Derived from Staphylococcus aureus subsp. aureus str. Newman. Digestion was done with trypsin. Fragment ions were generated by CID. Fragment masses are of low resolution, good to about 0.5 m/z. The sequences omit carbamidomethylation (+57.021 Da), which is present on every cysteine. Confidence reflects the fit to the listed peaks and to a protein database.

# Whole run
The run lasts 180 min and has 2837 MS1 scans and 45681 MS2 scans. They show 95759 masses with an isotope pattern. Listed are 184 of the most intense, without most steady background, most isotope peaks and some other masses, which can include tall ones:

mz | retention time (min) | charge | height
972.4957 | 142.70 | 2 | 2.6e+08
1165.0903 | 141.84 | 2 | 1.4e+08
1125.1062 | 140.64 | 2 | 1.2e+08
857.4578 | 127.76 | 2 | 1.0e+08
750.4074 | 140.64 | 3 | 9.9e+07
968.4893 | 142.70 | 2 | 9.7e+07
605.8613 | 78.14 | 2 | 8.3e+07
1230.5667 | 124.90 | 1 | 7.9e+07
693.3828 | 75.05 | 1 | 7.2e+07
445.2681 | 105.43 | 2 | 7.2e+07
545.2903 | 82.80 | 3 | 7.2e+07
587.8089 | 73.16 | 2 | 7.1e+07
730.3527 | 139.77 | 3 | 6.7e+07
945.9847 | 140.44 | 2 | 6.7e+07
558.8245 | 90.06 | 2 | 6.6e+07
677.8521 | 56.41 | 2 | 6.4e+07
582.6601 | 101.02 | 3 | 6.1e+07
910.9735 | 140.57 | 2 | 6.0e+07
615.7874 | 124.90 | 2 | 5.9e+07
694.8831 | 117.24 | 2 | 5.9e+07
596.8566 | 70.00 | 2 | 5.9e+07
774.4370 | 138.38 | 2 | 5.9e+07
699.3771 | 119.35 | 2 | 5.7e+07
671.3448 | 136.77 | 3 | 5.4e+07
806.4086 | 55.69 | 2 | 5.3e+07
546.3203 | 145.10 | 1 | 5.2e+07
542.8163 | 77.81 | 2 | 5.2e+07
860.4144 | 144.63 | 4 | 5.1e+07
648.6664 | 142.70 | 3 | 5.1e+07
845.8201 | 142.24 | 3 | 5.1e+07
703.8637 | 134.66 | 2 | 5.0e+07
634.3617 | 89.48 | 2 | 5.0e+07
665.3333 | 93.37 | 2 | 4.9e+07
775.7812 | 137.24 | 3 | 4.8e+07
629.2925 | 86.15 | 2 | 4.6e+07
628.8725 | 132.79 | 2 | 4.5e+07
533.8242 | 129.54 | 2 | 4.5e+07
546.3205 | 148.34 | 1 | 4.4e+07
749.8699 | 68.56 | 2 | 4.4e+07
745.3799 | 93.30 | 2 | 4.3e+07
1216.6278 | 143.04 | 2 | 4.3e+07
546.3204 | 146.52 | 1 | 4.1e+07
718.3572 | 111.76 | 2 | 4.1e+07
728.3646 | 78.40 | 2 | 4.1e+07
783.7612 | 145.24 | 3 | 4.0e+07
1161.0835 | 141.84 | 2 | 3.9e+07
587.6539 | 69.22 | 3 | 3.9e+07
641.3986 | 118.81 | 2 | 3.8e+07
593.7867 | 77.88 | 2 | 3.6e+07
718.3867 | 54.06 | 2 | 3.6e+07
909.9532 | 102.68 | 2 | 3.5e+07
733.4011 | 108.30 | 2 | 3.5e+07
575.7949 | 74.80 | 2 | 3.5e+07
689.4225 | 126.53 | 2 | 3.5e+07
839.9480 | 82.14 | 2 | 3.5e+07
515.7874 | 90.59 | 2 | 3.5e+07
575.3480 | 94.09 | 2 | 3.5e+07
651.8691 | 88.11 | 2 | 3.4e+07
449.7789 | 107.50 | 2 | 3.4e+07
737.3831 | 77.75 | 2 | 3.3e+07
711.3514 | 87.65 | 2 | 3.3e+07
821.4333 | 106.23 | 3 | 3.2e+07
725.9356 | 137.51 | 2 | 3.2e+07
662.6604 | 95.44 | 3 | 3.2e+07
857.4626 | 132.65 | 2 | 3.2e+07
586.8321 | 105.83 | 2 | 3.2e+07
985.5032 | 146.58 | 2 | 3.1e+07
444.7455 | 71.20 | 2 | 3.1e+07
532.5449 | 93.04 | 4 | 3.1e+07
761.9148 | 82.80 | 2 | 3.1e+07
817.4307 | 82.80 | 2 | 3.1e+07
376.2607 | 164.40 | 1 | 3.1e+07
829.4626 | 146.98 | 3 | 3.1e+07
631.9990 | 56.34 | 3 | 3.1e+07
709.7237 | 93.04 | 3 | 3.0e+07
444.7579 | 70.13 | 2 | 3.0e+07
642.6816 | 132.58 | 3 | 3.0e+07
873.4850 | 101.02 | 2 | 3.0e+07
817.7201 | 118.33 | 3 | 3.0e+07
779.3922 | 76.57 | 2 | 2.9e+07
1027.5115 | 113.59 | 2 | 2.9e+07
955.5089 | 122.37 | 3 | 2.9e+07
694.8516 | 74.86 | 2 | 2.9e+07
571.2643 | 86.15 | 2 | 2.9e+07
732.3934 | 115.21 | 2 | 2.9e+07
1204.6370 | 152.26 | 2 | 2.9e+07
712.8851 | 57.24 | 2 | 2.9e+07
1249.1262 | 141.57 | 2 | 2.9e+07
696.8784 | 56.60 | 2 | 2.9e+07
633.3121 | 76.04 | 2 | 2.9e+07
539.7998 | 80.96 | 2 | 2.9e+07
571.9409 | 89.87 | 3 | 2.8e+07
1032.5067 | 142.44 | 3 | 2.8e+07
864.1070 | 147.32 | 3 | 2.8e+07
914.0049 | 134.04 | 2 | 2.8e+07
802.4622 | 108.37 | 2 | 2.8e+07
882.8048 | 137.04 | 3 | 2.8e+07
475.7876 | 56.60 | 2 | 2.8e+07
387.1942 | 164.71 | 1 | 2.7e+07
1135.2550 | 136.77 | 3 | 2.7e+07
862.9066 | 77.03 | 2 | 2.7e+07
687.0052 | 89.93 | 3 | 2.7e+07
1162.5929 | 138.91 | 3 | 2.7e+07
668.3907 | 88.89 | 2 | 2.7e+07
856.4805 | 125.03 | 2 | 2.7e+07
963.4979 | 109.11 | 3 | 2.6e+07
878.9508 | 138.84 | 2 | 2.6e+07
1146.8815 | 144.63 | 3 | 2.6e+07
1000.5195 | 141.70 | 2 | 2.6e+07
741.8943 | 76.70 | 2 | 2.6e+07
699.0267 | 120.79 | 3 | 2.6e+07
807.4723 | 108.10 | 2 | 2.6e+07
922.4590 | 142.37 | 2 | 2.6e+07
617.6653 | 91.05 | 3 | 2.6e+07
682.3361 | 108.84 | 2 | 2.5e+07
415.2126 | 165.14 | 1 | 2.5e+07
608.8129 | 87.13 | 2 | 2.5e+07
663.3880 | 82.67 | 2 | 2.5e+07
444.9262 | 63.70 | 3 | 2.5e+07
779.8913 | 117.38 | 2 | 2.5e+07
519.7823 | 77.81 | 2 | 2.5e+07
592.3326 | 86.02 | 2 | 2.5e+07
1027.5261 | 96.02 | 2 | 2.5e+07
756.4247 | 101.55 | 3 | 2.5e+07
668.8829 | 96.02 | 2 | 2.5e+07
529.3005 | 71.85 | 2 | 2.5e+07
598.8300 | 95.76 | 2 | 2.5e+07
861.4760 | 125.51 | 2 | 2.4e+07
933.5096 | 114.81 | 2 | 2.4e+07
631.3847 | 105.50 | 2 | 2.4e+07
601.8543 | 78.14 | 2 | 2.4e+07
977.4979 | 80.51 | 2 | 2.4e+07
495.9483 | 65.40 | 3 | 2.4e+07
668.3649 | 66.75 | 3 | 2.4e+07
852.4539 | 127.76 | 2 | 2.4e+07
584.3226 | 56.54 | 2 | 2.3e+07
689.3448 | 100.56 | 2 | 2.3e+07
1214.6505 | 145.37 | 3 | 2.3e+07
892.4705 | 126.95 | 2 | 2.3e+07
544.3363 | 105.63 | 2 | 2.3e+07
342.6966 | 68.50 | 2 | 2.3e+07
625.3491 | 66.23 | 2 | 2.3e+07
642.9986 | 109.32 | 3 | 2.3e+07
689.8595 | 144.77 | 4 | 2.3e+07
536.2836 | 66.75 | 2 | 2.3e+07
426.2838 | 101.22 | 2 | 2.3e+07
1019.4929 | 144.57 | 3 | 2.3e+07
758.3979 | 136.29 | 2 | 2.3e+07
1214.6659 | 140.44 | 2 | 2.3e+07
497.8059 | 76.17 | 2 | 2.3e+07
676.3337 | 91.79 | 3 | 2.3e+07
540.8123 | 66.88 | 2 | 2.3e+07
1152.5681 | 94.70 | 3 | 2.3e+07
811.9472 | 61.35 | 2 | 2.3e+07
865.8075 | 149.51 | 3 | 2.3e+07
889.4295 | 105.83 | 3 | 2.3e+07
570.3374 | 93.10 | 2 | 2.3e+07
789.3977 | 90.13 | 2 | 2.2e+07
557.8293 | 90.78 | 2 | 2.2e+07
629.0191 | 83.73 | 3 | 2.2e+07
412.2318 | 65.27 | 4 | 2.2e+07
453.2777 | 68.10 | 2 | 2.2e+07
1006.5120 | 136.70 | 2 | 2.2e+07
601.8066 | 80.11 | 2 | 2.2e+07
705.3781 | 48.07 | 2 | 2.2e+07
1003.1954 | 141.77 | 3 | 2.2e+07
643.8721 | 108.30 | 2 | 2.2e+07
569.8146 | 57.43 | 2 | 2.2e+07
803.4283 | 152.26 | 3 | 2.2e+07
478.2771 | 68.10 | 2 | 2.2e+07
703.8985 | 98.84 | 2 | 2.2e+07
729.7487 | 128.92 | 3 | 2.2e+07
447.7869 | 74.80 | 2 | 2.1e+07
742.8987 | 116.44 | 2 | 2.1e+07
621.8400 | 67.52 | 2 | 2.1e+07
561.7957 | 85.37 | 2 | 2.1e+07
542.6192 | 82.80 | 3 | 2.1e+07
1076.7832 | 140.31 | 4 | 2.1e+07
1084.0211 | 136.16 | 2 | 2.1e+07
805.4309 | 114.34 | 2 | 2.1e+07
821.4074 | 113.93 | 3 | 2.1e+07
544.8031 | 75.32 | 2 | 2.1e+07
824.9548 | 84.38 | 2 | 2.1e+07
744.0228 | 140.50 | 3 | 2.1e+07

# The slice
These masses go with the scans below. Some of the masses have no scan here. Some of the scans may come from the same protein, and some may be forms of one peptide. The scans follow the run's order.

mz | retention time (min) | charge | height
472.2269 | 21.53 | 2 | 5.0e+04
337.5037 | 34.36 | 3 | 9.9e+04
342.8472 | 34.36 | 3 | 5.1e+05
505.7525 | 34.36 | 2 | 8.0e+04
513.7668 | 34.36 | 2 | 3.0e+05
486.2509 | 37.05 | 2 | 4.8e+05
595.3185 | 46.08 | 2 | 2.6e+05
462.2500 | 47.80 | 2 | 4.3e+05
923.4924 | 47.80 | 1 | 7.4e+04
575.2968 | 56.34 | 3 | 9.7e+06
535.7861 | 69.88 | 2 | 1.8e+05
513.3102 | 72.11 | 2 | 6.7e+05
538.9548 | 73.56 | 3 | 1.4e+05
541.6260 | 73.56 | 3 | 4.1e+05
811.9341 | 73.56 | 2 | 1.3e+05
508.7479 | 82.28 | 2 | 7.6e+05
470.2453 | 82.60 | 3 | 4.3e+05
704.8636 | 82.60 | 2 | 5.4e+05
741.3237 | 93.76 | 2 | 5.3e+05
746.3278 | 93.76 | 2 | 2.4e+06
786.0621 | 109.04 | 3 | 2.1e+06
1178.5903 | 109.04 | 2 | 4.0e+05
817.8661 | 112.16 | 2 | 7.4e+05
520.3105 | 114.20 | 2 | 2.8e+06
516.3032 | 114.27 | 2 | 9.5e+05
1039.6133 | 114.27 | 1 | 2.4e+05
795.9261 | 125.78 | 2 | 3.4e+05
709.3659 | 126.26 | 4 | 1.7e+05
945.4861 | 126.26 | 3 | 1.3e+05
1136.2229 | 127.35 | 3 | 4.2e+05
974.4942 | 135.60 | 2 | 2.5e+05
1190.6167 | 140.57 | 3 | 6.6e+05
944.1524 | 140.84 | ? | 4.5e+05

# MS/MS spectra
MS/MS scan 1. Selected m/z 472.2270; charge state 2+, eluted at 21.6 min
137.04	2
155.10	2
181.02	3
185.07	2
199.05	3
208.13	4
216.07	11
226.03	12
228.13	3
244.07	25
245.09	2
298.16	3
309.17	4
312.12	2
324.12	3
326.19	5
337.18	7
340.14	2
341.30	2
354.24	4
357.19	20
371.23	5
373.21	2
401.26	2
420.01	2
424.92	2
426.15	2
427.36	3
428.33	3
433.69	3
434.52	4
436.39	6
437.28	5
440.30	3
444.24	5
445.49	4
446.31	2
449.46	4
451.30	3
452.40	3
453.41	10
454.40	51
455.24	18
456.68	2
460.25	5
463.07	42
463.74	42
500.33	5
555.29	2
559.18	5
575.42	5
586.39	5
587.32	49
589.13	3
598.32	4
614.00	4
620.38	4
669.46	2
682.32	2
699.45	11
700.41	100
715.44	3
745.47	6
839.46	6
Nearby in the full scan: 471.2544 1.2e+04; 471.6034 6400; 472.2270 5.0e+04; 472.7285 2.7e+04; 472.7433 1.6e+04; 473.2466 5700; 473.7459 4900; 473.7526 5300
Labelled peaks: {"155.10": "y1 +K[+8.0142]", "371.23": "y3 +SE", "500.33": "y4 +E", "587.32": "y5 +S", "700.41": "y6 +L", "244.07": "b2 +NE", "357.19": "b3 +L", "444.24": "b4 +S", "354.24": "y3-NH3", "226.03": "b2-H2O", "340.14": "b3-NH3", "426.15": "b4-H2O", "555.29": "b5-H2O", "216.07": "a2", "463.07": "prec-H2O++"}
Rank 1: NELSESEK[+8.0142]
Confidence: 99%
Lower-ranked matches: none
Protein: ribonucleoside-diphosphate reductase (nrdF, A0A0H3K6R4)

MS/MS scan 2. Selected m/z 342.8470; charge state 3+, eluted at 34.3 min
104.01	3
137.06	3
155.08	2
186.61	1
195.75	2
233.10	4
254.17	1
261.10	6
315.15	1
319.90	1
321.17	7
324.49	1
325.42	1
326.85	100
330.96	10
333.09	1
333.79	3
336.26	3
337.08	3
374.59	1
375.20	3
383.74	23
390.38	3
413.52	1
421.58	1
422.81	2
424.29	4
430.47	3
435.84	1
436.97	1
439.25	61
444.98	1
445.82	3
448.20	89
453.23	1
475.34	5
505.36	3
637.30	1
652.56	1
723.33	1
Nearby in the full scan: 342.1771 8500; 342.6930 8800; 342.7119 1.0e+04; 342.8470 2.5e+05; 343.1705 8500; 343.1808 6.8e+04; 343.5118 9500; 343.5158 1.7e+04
Labelled peaks: {"390.38": "y3 +K[+8.0142]VK[+8.0142]", "505.36": "y4 +D", "326.85": "y5++ +F", "383.74": "y6++ +N", "448.20": "y7++ +E", "261.10": "b2 +ME", "375.20": "b3 +N", "137.06": "y1-H2O", "439.25": "y7-H2O++", "233.10": "a2", "337.08": "prec-H2O+++"}
Rank 1: MENFDK[+8.0142]VK[+8.0142]
Confidence: 99%
Lower-ranked matches: none
Protein: Acyl carrier protein (acpP, A6QGD2)

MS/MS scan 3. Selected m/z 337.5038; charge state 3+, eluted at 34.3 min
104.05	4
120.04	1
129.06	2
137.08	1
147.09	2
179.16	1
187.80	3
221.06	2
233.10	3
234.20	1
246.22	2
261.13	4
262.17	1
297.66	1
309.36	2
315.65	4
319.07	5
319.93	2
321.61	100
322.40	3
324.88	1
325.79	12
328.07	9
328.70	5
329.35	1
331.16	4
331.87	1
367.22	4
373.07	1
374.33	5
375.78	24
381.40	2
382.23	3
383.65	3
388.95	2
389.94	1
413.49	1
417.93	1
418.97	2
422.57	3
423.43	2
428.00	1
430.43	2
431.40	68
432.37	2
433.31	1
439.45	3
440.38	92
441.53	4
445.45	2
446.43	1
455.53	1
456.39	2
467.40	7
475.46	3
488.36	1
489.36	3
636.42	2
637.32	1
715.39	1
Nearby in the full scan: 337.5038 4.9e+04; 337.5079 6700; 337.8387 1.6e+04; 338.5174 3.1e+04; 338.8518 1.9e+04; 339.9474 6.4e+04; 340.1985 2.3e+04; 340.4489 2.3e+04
Against scan 2, the neutral mass is about 16.03 Da lighter. The peaks in common include that scan's b2. Moved by the same mass, divided by the ion's charge: that scan's y3 to 374.33, y4 to 489.36, y6++ to 375.78, y7++ to 440.38.
Labelled peaks: {"374.33": "y3 +KVK", "187.80": "y3++", "489.36": "y4 +D", "375.78": "y6++ +NF", "440.38": "y7++ +E", "261.13": "b2 +ME", "431.40": "y7-H2O++", "233.10": "a2"}
Rank 1: MENFDKVK
Confidence: 99%
Lower-ranked matches: none
Protein: Acyl carrier protein (acpP, A6QGD2)

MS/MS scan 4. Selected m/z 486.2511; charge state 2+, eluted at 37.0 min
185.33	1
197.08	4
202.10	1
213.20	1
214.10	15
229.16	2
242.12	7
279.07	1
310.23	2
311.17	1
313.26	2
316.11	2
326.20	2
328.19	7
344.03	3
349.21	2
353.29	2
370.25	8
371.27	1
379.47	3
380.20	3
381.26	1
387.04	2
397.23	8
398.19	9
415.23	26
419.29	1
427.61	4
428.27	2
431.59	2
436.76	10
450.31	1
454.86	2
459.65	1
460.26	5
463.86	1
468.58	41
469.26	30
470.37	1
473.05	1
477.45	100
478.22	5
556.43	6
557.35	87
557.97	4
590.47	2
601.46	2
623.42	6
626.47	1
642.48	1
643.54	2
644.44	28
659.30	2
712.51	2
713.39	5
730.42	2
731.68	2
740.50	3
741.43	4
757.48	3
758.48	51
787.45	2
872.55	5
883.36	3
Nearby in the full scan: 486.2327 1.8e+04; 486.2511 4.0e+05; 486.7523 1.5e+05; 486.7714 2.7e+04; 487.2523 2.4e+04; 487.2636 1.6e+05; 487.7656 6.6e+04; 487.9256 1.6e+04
Labelled peaks: {"242.12": "y2 +GR[+10.0083]", "313.26": "y3 +A", "460.26": "y4 +F", "557.35": "y5 +P", "644.44": "y6 +S", "758.48": "y7 +N", "872.55": "y8 +N", "436.76": "y8++", "214.10": "b2 +VN", "328.19": "b3 +N", "415.23": "b4 +S", "659.30": "b6 +PF", "730.42": "b7 +A", "740.50": "y7-H2O", "741.43": "y7-NH3", "197.08": "b2-NH3", "397.23": "b4-H2O", "398.19": "b4-NH3", "713.39": "b7-NH3", "477.45": "prec-H2O++"}
Rank 1: VNNSPFAGR[+10.0083]
Confidence: 99%
Lower-ranked matches: none
Protein: Large ribosomal subunit assembly factor BipA (bipA, A0A0H3KC48)

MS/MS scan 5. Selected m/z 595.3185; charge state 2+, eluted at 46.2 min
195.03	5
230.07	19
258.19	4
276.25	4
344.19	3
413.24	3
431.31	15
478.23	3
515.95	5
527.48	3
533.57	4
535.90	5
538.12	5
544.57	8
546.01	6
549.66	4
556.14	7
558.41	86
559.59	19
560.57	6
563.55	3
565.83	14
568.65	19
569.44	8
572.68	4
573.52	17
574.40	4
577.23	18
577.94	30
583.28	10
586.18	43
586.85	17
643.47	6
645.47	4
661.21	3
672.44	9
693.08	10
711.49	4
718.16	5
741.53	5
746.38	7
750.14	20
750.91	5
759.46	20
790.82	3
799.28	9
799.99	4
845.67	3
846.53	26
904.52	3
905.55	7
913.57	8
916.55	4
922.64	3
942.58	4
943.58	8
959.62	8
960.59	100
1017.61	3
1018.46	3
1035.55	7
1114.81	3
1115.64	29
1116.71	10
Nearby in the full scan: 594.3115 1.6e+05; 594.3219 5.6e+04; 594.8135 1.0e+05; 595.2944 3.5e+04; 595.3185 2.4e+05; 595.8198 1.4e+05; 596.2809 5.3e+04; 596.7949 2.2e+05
Labelled peaks: {"672.44": "y5", "759.46": "y6 +S", "846.53": "y7 +S", "960.59": "y8 +N", "230.07": "b2 +TQ", "344.19": "b3 +N", "1035.55": "b9", "942.58": "y8-H2O", "943.58": "y8-NH3", "413.24": "b4-H2O", "904.52": "b8-H2O", "1017.61": "b9-H2O", "431.31": "y3 or b4", "586.18": "prec-H2O++"}
Rank 1: TQNSSIQYLK[+8.0142]
Confidence: 99%
Lower-ranked matches: none
Protein: DegV domain-containing protein SAV1425 (SAV1425, P67370)

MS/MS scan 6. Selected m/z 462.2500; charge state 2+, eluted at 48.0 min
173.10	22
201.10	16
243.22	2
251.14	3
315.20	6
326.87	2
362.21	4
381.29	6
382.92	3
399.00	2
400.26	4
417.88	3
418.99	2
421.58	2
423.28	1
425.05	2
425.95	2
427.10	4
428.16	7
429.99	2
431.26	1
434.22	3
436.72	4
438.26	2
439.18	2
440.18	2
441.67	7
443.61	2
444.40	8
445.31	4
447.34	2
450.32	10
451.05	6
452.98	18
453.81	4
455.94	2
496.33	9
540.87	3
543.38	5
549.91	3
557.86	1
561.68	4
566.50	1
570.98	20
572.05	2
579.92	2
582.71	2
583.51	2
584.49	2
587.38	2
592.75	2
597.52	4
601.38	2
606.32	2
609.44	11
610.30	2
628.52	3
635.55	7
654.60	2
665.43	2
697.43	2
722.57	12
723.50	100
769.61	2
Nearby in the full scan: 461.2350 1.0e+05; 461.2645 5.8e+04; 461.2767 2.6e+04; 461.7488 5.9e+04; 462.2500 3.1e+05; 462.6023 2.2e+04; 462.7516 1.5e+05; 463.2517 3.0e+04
Labelled peaks: {"381.29": "y3 +PEK[+8.0142]", "496.33": "y4 +D", "609.44": "y5 +I", "723.50": "y6 +N", "362.21": "y6++", "201.10": "b2 +SI", "315.20": "b3 +N", "543.38": "b5 +ID", "173.10": "a2", "610.30": "y5 13C"}
Rank 1: SINIDPEK[+8.0142]
Confidence: 99%
Lower-ranked matches: none
Protein: Uncharacterized protein (NWMN_1196, A0A0H3KG60)

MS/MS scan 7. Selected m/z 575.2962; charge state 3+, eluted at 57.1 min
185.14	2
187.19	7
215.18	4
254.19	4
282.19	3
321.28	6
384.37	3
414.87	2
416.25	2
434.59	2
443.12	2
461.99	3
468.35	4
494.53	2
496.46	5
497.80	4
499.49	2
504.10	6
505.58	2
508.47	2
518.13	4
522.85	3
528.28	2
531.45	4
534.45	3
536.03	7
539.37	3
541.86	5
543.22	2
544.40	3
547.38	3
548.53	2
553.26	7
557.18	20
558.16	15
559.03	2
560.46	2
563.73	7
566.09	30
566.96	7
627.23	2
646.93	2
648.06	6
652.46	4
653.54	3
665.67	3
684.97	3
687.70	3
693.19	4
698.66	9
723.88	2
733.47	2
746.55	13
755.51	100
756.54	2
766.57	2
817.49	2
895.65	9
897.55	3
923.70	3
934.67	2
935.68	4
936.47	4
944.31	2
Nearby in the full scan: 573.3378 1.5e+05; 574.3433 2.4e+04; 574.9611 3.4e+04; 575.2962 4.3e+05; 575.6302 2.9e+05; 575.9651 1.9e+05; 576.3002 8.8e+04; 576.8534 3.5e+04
Labelled peaks: {"185.14": "y1 +R[+10.0083]", "766.57": "y6", "895.65": "y7 +E", "755.51": "y12++", "746.55": "y12-H2O++"}
Rank 1: DVYGVR[+10.0083]EEIHSMLR[+10.0083]
Confidence: 50%
Lower-ranked matches: none
Protein: Uncharacterized protein ORFD (P12052), if the peptide is right

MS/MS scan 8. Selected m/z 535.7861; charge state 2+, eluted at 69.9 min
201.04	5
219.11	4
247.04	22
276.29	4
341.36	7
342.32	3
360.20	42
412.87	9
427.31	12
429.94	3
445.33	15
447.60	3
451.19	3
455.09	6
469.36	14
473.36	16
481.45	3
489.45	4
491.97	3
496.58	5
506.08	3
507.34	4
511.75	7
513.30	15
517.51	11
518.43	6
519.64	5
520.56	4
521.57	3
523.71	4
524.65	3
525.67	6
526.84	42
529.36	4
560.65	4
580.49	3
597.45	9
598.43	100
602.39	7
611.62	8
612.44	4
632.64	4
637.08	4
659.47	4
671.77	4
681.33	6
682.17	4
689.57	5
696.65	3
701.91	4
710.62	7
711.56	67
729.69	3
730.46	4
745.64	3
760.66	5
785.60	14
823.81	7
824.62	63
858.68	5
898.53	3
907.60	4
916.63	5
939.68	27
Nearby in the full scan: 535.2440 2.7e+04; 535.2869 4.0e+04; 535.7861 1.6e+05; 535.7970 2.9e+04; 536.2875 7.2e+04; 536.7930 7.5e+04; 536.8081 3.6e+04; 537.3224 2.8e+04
Labelled peaks: {"341.36": "y3 +SVK[+8.0142]", "469.36": "y4 +Q", "598.43": "y5 +E", "711.56": "y6 +I", "824.62": "y7 +L", "412.87": "y7++", "939.68": "y8 +D", "247.04": "b2 +MD", "360.20": "b3 +L", "473.36": "b4 +I", "602.39": "b5 +E", "730.46": "b6 +Q", "916.63": "b8 +SV", "580.49": "y5-H2O", "898.53": "b8-H2O", "219.11": "a2", "445.33": "a4", "526.84": "prec-H2O++"}
Rank 1: MDLIEQSVK[+8.0142]
Confidence: 99%
Lower-ranked matches: none
Protein: Phosphopantetheine adenylyltransferase (coaD, A6QFX8)

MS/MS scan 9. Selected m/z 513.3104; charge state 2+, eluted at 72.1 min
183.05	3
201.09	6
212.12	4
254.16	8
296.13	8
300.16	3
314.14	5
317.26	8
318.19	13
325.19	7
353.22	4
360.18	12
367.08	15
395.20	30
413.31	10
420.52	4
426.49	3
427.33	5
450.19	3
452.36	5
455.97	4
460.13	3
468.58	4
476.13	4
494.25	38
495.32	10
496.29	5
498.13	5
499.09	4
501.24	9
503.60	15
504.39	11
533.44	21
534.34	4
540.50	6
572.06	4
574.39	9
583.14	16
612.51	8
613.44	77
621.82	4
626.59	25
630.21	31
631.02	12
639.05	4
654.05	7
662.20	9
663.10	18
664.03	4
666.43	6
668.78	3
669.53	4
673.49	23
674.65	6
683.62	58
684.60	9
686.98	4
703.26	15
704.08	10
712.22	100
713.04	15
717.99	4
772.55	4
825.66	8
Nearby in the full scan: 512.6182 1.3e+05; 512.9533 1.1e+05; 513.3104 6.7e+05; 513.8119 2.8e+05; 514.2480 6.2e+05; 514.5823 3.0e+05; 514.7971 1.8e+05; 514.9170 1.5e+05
Labelled peaks: {"318.19": "y2 +YK[+8.0142]", "613.44": "y5 +VPV", "712.22": "y6 +V", "825.66": "y7 +I", "201.09": "b2 +EA", "314.14": "b3 +I", "413.31": "b4 +V", "300.16": "y2-H2O", "183.05": "b2-H2O", "296.13": "b3-H2O", "395.20": "b4-H2O", "494.25": "b5-H2O", "495.32": "b5-H2O 13C", "713.04": "y6 13C"}
Rank 1: EAIVVPVYK[+8.0142]
Confidence: 98%
Lower-ranked matches: none
Protein: D-alanine--D-alanyl carrier protein ligase (dltA, A6QFE3)

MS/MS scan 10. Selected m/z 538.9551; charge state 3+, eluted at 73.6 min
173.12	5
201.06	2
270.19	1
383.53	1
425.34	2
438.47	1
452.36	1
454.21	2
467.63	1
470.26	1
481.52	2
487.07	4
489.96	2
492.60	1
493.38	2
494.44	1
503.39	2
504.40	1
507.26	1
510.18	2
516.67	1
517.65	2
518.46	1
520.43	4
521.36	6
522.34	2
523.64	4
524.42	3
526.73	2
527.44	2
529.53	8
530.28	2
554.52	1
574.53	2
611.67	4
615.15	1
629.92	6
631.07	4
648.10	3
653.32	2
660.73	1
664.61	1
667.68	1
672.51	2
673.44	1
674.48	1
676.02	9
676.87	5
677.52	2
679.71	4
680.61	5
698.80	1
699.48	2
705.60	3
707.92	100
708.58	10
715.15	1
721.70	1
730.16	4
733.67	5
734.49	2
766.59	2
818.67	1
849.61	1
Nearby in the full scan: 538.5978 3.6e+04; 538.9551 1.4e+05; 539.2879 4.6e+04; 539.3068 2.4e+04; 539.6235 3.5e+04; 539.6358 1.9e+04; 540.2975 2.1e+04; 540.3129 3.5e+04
Labelled peaks: {"653.32": "y5", "629.92": "y11++", "679.71": "y12++ +V", "707.92": "y13++ +G", "201.06": "b2 +SI", "173.12": "a2"}
Rank 1: SIGVAHANVIEYVDK
Confidence: 99%
Lower-ranked matches: none
Protein: DegV domain-containing protein SAV1425 (SAV1425, P67370)

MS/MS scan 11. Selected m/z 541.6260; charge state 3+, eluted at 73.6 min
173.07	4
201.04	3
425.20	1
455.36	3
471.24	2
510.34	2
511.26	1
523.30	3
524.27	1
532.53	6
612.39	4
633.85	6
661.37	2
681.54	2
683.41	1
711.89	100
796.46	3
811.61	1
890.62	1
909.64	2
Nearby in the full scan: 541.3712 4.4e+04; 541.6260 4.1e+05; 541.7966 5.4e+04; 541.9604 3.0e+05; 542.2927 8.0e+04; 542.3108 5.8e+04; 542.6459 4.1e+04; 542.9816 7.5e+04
Against scan 10, this peptide measures about 8.01 Da heavier. The peaks in common include scan 10's b2. Moved by the same mass, divided by the ion's charge: scan 10's y5 to 661.37, y11++ to 633.85, y13++ to 711.89.
Labelled peaks: {"532.53": "y4", "661.37": "y5 +E", "633.85": "y11++", "711.89": "y13++ +GV", "201.04": "b2 +SI", "173.07": "a2"}
Rank 1: SIGVAHANVIEYVDK[+8.0142]
Confidence: 90%
Lower-ranked matches: none
Protein: DegV domain-containing protein SAV1425 (SAV1425, P67370)

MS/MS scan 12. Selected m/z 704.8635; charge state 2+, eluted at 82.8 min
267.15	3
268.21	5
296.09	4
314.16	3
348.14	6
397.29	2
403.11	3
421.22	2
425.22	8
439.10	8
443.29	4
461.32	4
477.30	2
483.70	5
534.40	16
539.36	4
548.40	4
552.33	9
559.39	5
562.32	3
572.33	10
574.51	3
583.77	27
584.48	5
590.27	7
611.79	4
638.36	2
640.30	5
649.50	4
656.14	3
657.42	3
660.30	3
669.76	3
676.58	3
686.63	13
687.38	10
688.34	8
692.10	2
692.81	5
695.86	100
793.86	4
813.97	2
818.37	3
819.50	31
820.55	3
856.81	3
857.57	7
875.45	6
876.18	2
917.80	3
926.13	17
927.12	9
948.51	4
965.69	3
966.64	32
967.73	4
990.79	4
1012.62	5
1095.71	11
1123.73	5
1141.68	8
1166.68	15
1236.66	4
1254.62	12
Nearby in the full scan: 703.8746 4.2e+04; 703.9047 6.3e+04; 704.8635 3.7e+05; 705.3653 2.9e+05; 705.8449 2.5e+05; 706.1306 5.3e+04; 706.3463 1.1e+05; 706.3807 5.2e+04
Labelled peaks: {"268.21": "y2 +IK[+8.0142]", "397.29": "y3 +E", "534.40": "y4 +H", "649.50": "y5 +D", "819.50": "y7 +IG", "966.64": "y8 +F", "1095.71": "y9 +E", "548.40": "y9++", "1166.68": "y10 +A", "583.77": "y10++", "314.16": "b3 +EIA", "443.29": "b4 +E", "590.27": "b5 +F", "875.45": "b8 +IGD", "1012.62": "b9 +H", "1141.68": "b10 +E", "1254.62": "b11 +I", "948.51": "y8-H2O", "296.09": "b3-H2O", "425.22": "b4-H2O", "572.33": "b5-H2O", "857.57": "b8-H2O", "1236.66": "b11-H2O", "562.32": "a5", "695.86": "prec-H2O++", "820.55": "y7 13C", "967.73": "y8 13C"}
Rank 1: EIAEFIGDHEIK[+8.0142]
Confidence: 99%
Lower-ranked matches: none
Protein: DegV domain-containing protein SAV1425 (SAV1425, P67370)

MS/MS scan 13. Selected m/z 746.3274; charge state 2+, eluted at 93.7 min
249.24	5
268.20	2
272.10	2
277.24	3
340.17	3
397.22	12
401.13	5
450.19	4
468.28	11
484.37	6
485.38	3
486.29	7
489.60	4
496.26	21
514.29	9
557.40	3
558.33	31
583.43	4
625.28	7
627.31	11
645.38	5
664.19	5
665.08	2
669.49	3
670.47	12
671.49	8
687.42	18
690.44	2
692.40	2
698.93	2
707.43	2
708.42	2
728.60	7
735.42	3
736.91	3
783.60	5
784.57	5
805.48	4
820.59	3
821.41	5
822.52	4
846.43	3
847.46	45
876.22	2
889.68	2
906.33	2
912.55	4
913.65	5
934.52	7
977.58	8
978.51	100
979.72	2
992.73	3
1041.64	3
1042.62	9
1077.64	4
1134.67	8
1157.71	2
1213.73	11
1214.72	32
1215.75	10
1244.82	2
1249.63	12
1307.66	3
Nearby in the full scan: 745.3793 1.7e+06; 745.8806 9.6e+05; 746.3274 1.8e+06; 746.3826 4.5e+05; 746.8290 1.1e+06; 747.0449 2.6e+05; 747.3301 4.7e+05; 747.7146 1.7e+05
Labelled peaks: {"558.33": "y4", "687.42": "y5 +E", "847.46": "y6 +C", "978.51": "y7 +M", "1077.64": "y8 +V", "1134.67": "y9 +G", "1249.63": "y10 +D", "514.29": "b5", "645.38": "b6 +M", "805.48": "b7 +C", "934.52": "b8 +E", "1307.66": "b11 +PFE", "669.49": "y5-H2O", "670.47": "y5-NH3", "340.17": "b3-H2O", "397.22": "b4-H2O", "496.26": "b5-H2O", "627.31": "b6-H2O", "486.29": "a5"}
Rank 1: EIDGVMCEPFER[+10.0083]
Confidence: 99%
Lower-ranked matches: none
Protein: Large ribosomal subunit assembly factor BipA (bipA, A0A0H3KC48)

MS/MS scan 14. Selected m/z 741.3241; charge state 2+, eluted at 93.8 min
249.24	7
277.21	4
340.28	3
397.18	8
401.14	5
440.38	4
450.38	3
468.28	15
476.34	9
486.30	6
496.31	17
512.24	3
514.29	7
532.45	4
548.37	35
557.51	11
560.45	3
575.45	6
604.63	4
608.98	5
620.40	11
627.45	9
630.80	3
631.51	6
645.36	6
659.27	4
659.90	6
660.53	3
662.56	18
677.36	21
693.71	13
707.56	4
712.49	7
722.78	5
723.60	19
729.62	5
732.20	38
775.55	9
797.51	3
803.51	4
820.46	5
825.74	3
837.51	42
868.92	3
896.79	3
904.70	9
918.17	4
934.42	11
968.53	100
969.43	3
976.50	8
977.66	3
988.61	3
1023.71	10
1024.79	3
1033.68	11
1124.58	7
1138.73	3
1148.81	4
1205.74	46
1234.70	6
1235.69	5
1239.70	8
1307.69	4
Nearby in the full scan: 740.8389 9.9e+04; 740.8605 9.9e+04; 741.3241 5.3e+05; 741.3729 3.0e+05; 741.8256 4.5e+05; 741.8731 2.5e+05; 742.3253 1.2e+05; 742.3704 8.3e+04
Against scan 13, this peptide measures about 10.01 Da lighter. The peaks in common include scan 13's b5, b6, b8 and b11. Moved by the same mass: that scan's y4 to 548.37, y5 to 677.36, y6 to 837.51, y7 to 968.53, y9 to 1124.58.
Labelled peaks: {"548.37": "y4", "677.36": "y5 +E", "837.51": "y6 +C", "968.53": "y7 +M", "1124.58": "y9 +GV", "1239.70": "y10 +D", "620.40": "y10++", "514.29": "b5", "645.36": "b6 +M", "934.42": "b8 +CE", "1307.69": "b11 +PFE", "820.46": "y6-NH3", "340.28": "b3-H2O", "397.18": "b4-H2O", "496.31": "b5-H2O", "627.45": "b6-H2O", "486.30": "a5", "732.20": "prec-H2O++", "969.43": "y7 13C"}
Rank 1: EIDGVMCEPFER
Confidence: 99%
Lower-ranked matches: none
Protein: Large ribosomal subunit assembly factor BipA (bipA, A0A0H3KC48)

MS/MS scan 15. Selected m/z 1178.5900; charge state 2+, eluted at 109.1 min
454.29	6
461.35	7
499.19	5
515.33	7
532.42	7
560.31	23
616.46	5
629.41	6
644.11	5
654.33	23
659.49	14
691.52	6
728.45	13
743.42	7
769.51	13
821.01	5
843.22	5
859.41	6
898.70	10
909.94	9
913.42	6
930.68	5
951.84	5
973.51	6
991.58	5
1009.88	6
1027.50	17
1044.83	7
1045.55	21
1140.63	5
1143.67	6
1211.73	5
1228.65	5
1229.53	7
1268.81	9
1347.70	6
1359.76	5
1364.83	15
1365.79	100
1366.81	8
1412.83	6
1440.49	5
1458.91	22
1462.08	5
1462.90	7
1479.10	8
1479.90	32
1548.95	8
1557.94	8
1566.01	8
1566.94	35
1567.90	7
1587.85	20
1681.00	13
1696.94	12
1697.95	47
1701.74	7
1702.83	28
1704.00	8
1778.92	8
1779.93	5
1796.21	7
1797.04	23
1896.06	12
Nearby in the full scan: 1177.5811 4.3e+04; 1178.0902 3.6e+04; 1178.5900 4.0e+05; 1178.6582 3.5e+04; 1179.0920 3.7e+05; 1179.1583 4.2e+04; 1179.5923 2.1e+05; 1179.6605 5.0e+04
Labelled peaks: {"454.29": "y4", "654.33": "y6 +AE", "769.51": "y7 +D", "898.70": "y8 +E", "1045.55": "y9 +F", "1268.81": "y11 +SK[+8.0142]", "1365.79": "y12 +P", "1479.90": "y13 +N", "1566.94": "y14 +S", "1697.95": "y15 +M", "1797.04": "y16 +V", "1896.06": "y17 +V", "461.35": "b4", "560.31": "b5 +V", "659.49": "b6 +V", "991.58": "b9 +MSN", "1458.91": "b13", "1587.85": "b14 +E", "1702.83": "b15 +D", "1027.50": "y9-H2O", "1347.70": "y12-H2O", "1462.90": "y13-NH3", "1548.95": "y14-H2O", "1681.00": "y15-NH3", "1778.92": "y16-H2O", "859.41": "b8-H2O", "973.51": "b9-H2O", "532.42": "a5", "1366.81": "y12 13C", "1567.90": "y14 13C", "1704.00": "b15 13C"}
Rank 1: FAELVVMSNPSK[+8.0142]FEDAEDIAK[+8.0142]
Confidence: 99%
Lower-ranked matches: none
Protein: Uncharacterized protein (NWMN_1196, A0A0H3KG60)

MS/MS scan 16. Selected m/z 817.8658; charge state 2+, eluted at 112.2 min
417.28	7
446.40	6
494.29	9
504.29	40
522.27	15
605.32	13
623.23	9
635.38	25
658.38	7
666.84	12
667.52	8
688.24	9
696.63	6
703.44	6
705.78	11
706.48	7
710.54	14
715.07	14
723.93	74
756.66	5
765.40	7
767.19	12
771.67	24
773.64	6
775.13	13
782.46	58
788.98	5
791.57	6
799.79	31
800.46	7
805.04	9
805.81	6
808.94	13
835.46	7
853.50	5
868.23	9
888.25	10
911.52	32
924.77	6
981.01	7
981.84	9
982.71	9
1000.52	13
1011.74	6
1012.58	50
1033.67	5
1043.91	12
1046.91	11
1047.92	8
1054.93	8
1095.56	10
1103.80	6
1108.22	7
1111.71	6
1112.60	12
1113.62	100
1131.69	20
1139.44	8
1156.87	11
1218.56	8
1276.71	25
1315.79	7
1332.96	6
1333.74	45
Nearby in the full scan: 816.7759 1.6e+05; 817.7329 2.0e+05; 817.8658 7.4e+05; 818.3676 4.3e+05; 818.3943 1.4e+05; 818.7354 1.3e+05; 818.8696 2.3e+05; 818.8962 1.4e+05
Labelled peaks: {"417.28": "y3 +MTR[+10.0083]", "635.38": "y5 +MS", "782.46": "y6 +F", "911.52": "y7 +E", "1012.58": "y8 +T", "1113.62": "y9 +T", "1276.71": "y10 +Y", "1333.74": "y11 +G", "667.52": "y11++", "723.93": "y12++ +I", "522.27": "b5", "853.50": "b8 +TTE", "1000.52": "b9 +F", "1131.69": "b10 +M", "1218.56": "b11 +S", "765.40": "y6-NH3", "1095.56": "y9-H2O", "1315.79": "y11-H2O", "658.38": "y11-H2O++", "715.07": "y12-H2O++", "605.32": "b6-H2O", "706.48": "b7-H2O", "835.46": "b8-H2O", "494.29": "a5", "504.29": "y4 or b5-H2O", "808.94": "prec-H2O++"}
Rank 1: GMIGYTTEFMSMTR[+10.0083]
Confidence: 99%
Lower-ranked matches: none
Protein: Large ribosomal subunit assembly factor BipA (bipA, A0A0H3KC48)

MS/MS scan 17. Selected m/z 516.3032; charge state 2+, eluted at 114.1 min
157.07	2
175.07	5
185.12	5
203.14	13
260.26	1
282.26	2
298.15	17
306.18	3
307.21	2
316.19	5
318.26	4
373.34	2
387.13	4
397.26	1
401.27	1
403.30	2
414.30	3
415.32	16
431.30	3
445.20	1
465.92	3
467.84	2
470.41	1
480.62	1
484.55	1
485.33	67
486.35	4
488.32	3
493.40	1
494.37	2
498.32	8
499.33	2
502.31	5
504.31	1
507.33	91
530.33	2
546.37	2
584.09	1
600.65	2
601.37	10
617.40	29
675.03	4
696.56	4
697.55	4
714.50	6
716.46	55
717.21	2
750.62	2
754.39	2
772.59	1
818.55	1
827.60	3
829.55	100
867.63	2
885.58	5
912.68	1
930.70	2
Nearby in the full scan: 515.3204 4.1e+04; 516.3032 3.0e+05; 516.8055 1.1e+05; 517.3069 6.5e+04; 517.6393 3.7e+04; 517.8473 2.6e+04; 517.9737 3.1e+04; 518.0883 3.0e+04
Labelled peaks: {"260.26": "y2 +LK", "373.34": "y3 +L", "617.40": "y5 +DE", "716.46": "y6 +V", "829.55": "y7 +L", "465.92": "y8++ +T", "203.14": "b2 +TT", "316.19": "b3 +L", "415.32": "b4 +V", "530.33": "b5 +D", "885.58": "b8 +ELL", "485.33": "y4-NH3", "185.12": "b2-H2O", "298.15": "b3-H2O", "175.07": "a2", "507.33": "prec-H2O++", "486.35": "y4-NH3 13C"}
Rank 1: TTLVDELLK
Confidence: 99%
Lower-ranked matches: none
Protein: Large ribosomal subunit assembly factor BipA (bipA, A0A0H3KC48)

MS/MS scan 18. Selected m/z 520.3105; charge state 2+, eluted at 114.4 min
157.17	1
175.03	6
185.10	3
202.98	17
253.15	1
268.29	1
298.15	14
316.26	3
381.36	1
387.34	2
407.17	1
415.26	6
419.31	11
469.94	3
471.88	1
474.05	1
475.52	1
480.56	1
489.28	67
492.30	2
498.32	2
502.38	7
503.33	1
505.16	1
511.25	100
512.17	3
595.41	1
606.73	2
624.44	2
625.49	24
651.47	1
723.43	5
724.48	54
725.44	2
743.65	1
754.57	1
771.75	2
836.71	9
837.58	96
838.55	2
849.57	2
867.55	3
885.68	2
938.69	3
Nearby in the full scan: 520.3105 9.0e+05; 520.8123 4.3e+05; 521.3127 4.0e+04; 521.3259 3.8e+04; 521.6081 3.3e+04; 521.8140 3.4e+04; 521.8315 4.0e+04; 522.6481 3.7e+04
Compared with scan 17, this peptide measures about 8.01 Da heavier. Recurring here: scan 17's b2, b3, b4 and b8. Shifted by that mass, divided by the ion's charge: scan 17's y5 to 625.49, y6 to 724.48, y7 to 837.58, y8++ to 469.94.
Labelled peaks: {"625.49": "y5", "724.48": "y6 +V", "837.58": "y7 +L", "419.31": "y7++", "938.69": "y8 +T", "469.94": "y8++", "202.98": "b2 +TT", "316.26": "b3 +L", "415.26": "b4 +V", "885.68": "b8", "492.30": "y4-H2O", "185.10": "b2-H2O", "298.15": "b3-H2O", "867.55": "b8-H2O", "175.03": "a2", "387.34": "a4", "502.38": "a5", "511.25": "prec-H2O++", "725.44": "y6 13C", "838.55": "y7 13C"}
Rank 1: TTLVDELLK[+8.0142]
Confidence: 99%
Lower-ranked matches: none
Protein: Large ribosomal subunit assembly factor BipA (bipA, A0A0H3KC48)

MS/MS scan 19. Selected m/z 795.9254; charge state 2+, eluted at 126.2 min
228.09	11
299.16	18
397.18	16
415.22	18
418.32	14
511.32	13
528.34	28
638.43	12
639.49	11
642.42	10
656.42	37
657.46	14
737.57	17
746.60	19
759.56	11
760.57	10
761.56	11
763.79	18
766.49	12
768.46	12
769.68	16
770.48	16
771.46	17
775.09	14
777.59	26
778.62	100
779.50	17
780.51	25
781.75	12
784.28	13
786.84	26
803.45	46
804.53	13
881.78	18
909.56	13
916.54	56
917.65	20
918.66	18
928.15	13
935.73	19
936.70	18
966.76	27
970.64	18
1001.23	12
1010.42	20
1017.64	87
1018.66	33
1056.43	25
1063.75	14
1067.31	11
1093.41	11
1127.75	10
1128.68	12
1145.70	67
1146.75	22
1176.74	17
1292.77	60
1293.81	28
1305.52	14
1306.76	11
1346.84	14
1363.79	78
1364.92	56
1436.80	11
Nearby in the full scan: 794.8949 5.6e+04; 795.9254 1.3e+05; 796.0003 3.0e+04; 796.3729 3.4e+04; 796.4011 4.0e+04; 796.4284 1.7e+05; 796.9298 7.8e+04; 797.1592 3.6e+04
Labelled peaks: {"415.22": "y3 +EMK[+8.0142]", "528.34": "y4 +L", "656.42": "y5 +Q", "803.45": "y6 +F", "916.54": "y7 +L", "1017.64": "y8 +T", "1145.70": "y9 +Q", "1292.77": "y10 +F", "1363.79": "y11 +A", "746.60": "y12++ +Q", "228.09": "b2 +VQ", "299.16": "b3 +A", "1063.75": "b9", "1176.74": "b10 +L", "1436.80": "b12 +EM", "511.32": "y4-NH3", "638.43": "y5-H2O", "1128.68": "y9-NH3", "770.48": "b7-H2O", "771.46": "b7-NH3", "418.32": "a4", "786.84": "prec-H2O++", "657.46": "y5 13C", "804.53": "y6 13C", "917.65": "y7 13C", "1018.66": "y8 13C", "1146.75": "y9 13C", "1293.81": "y10 13C", "1364.92": "y11 13C"}
Rank 1: VQAFQTLFQLEMK[+8.0142]
Confidence: 99%
Lower-ranked matches: none
Protein: Transcription antitermination protein NusB (nusB, A6QH69)

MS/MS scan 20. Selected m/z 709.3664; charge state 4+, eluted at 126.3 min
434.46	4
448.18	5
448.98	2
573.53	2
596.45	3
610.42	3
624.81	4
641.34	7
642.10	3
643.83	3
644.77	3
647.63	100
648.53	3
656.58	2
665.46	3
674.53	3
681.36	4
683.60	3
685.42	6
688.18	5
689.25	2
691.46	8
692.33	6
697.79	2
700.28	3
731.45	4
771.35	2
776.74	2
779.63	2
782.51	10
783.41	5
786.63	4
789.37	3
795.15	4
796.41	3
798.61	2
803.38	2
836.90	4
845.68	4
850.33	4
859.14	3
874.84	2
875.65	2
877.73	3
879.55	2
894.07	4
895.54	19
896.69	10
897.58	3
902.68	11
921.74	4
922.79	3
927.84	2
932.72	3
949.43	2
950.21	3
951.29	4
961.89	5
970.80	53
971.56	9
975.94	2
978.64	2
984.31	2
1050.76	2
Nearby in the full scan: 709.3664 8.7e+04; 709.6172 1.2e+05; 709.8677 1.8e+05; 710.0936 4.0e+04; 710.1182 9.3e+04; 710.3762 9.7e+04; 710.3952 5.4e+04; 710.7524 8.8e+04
Labelled peaks: {"970.80": "y17++", "647.63": "y17+++", "782.51": "b7", "895.54": "b8 +I", "783.41": "b7 13C", "896.69": "b8 13C"}
Rank 1: MEHTIAVIPGSFDPITYGHLDIIER[+10.0083]
Confidence: 99%
Lower-ranked matches: none
Protein: Phosphopantetheine adenylyltransferase (coaD, A6QFX8)

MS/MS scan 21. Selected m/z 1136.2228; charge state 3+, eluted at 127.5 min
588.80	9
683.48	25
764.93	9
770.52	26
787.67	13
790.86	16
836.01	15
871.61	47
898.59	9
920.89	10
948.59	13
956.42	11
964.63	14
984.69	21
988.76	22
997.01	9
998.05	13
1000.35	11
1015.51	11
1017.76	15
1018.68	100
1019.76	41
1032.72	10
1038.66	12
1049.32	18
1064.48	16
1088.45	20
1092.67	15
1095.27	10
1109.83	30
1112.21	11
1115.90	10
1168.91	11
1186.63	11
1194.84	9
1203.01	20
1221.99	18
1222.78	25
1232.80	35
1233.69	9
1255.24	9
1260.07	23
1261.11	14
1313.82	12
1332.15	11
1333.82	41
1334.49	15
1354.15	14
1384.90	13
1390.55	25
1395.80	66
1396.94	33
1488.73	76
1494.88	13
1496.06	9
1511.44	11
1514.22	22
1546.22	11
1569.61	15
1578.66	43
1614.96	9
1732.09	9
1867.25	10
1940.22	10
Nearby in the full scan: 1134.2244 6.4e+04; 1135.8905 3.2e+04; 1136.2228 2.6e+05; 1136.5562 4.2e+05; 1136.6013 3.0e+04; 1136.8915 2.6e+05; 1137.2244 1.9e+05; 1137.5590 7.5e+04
Labelled peaks: {"683.48": "y7", "770.52": "y8 +S", "871.61": "y9 +T", "1018.68": "y10 +F", "1232.80": "y12 +TI", "1395.80": "y13 +Y", "1494.88": "y14 +V", "1038.66": "y19++", "1095.27": "y20++ +I", "1203.01": "y22++ +SQ", "1333.82": "y24++ +FD", "1390.55": "y25++ +I", "1488.73": "y27++ +PV", "1546.22": "y28++ +D", "1088.45": "b19++", "1514.22": "b28++", "1578.66": "b29++ +E", "1313.82": "b12-H2O", "1569.61": "b29-H2O++", "1019.76": "y10 13C", "1233.69": "y12 13C", "1396.94": "y13 13C", "1496.06": "y14 13C"}
Rank 1: TSQDPVIFDSQIK[+8.0142]DNDTVYTIFTSGSTGEPK[+8.0142]
Confidence: 99%
Lower-ranked matches: none
Protein: D-alanine--D-alanyl carrier protein ligase (dltA, A6QFE3)

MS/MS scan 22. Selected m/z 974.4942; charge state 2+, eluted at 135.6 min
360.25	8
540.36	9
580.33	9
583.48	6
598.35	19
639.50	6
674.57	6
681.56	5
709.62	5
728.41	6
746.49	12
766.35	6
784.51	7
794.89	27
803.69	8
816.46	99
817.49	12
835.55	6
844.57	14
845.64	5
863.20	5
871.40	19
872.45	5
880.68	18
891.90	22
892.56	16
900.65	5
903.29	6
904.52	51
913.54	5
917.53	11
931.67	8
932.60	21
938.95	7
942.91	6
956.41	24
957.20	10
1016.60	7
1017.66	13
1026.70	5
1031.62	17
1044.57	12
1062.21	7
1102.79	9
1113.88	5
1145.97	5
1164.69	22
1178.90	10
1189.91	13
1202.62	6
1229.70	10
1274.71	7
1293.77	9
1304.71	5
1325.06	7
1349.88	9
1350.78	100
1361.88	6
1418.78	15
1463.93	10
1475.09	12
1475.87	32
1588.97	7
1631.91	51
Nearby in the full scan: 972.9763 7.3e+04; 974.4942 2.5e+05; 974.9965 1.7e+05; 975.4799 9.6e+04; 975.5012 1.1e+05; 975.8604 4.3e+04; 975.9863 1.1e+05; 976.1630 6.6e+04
Labelled peaks: {"583.48": "y5", "746.49": "y6 +Y", "817.49": "y7 +A", "904.52": "y8 +S", "1017.66": "y9 +I", "1164.69": "y10 +F", "1293.77": "y11 +E", "1350.78": "y12 +G", "1463.93": "y13 +I", "1631.91": "y15 +PA", "816.46": "y15++", "880.68": "y16++ +Q", "598.35": "b6", "784.51": "b8 +GE", "931.67": "b9 +F", "1044.57": "b10 +I", "1202.62": "b12 +SA", "728.41": "y6-H2O", "580.33": "b6-H2O", "766.35": "b8-H2O", "913.54": "b9-H2O", "1026.70": "b10-H2O", "1016.60": "a10"}
Rank 1: TSQPAIGEFISAYEELGK[+8.0142]
Confidence: 99%
Lower-ranked matches: none
Protein: DegV domain-containing protein SAV1425 (SAV1425, P67370)

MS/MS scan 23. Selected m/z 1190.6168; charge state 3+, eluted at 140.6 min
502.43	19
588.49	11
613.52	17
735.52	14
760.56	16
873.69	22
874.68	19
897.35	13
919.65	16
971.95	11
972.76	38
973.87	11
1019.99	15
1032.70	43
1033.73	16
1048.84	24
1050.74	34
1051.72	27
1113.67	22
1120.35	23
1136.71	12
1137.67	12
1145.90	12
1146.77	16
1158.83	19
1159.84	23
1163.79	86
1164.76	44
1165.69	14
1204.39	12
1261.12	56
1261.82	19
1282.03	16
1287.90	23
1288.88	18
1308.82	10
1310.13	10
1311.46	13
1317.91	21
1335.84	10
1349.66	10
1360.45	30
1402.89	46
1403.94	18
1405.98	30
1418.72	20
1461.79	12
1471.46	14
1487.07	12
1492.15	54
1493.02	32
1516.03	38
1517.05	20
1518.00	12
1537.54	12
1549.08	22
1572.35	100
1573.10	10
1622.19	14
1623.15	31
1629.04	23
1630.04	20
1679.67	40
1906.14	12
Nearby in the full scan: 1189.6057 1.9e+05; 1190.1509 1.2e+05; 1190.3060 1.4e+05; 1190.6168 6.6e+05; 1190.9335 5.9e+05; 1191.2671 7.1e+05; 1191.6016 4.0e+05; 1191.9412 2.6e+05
Labelled peaks: {"502.43": "y4", "760.56": "y6 +EE", "873.69": "y7 +L", "972.76": "y8 +V", "1158.83": "y9 +W", "1287.90": "y10 +E", "1402.89": "y11 +D", "1516.03": "y12 +L", "1629.04": "y13 +L", "1906.14": "y15 +NY", "1204.39": "y20++", "1261.12": "y21++ +L", "1418.72": "y24++ +TTL", "1492.15": "y25++ +F", "588.49": "b5", "735.52": "b6 +F", "1050.74": "b9 +TTL", "1163.79": "b10 +L", "971.95": "b17++", "1405.98": "b24++", "613.52": "y5-H2O", "919.65": "b8-H2O", "1032.70": "b9-H2O or y26+++", "1146.77": "y19-H2O++ or b10-NH3", "973.87": "y8 13C", "1051.72": "b9 13C", "1164.76": "b10 13C", "1288.88": "y10 13C", "1403.94": "y11 13C", "1517.05": "y12 13C", "1630.04": "y13 13C"}
Rank 1: SYSHIFTTLLPSSETNYLLDEWVLEEPHLK[+8.0142]
Confidence: 90%
Lower-ranked matches: none
Protein: ribonucleoside-diphosphate reductase (nrdF, A0A0H3K6R4)

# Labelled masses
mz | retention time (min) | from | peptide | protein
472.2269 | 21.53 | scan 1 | NELSESEK[+8.0142] | nrdF
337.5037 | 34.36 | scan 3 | MENFDKVK | acpP
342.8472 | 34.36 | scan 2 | MENFDK[+8.0142]VK[+8.0142] | acpP
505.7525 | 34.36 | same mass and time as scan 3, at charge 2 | MENFDKVK | acpP
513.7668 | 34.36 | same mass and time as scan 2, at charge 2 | MENFDK[+8.0142]VK[+8.0142] | acpP
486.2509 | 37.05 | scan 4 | VNNSPFAGR[+10.0083] | bipA
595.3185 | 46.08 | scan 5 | TQNSSIQYLK[+8.0142] | SAV1425
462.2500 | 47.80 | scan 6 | SINIDPEK[+8.0142] | Uncharacterized protein (A0A0H3KG60)
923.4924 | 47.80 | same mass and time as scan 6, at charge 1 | SINIDPEK[+8.0142] | Uncharacterized protein (A0A0H3KG60)
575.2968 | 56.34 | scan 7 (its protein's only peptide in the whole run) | DVYGVR[+10.0083]EEIHSMLR[+10.0083] (only a guess) | Uncharacterized protein ORFD (P12052), if the peptide is right (rests on one peptide)
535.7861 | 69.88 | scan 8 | MDLIEQSVK[+8.0142] | coaD
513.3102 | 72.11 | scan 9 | EAIVVPVYK[+8.0142] | dltA
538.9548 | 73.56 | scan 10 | SIGVAHANVIEYVDK | SAV1425
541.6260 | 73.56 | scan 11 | SIGVAHANVIEYVDK[+8.0142] | SAV1425
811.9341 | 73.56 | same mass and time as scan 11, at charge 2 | SIGVAHANVIEYVDK[+8.0142] | SAV1425
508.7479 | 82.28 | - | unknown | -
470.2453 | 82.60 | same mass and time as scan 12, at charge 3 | EIAEFIGDHEIK[+8.0142] | SAV1425
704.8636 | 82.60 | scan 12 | EIAEFIGDHEIK[+8.0142] | SAV1425
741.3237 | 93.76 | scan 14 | EIDGVMCEPFER | bipA
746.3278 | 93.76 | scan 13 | EIDGVMCEPFER[+10.0083] | bipA
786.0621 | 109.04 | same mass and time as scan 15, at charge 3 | FAELVVMSNPSK[+8.0142]FEDAEDIAK[+8.0142] | Uncharacterized protein (A0A0H3KG60)
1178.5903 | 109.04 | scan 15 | FAELVVMSNPSK[+8.0142]FEDAEDIAK[+8.0142] | Uncharacterized protein (A0A0H3KG60)
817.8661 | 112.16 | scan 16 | GMIGYTTEFMSMTR[+10.0083] | bipA
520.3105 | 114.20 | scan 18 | TTLVDELLK[+8.0142] | bipA
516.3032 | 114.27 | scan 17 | TTLVDELLK | bipA
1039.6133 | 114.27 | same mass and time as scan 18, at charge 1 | TTLVDELLK[+8.0142] | bipA
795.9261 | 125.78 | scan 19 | VQAFQTLFQLEMK[+8.0142] | nusB
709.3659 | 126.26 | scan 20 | MEHTIAVIPGSFDPITYGHLDIIER[+10.0083] | coaD
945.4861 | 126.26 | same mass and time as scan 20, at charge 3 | MEHTIAVIPGSFDPITYGHLDIIER[+10.0083] | coaD
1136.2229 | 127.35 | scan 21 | TSQDPVIFDSQIK[+8.0142]DNDTVYTIFTSGSTGEPK[+8.0142] | dltA
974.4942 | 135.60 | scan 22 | TSQPAIGEFISAYEELGK[+8.0142] | SAV1425
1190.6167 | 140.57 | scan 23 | SYSHIFTTLLPSSETNYLLDEWVLEEPHLK[+8.0142] | nrdF
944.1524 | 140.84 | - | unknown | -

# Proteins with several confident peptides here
- Scans 1 and 23: 2 peptides of ribonucleoside-diphosphate reductase (nrdF, A0A0H3K6R4). These scans cover residues 98-127 and 211-218 of its 323 residues.
- Scans 4, 13, 14, 16, 17 and 18: 4 peptides of Large ribosomal subunit assembly factor BipA (bipA, A0A0H3KC48). These scans cover residues 22-30, 316-324, 394-405 and 450-463 of its 615 residues.
- Scans 5, 10, 11, 12 and 22: 4 peptides of DegV domain-containing protein SAV1425 (SAV1425, P67370). These scans cover residues 61-78, 203-212 and 214-240 of its 279 residues.
- Scans 6 and 15: 2 peptides of Uncharacterized protein (NWMN_1196, A0A0H3KG60). These scans cover residues 2-30 of its 71 residues.
- Scans 8 and 20: 2 peptides of Phosphopantetheine adenylyltransferase (coaD, A6QFX8). These scans cover residues 1-25 and 53-61 of its 160 residues.
- Scans 9 and 21: 2 peptides of D-alanine--D-alanyl carrier protein ligase (dltA, A6QFE3). These scans cover residues 122-152 and 408-416 of its 485 residues.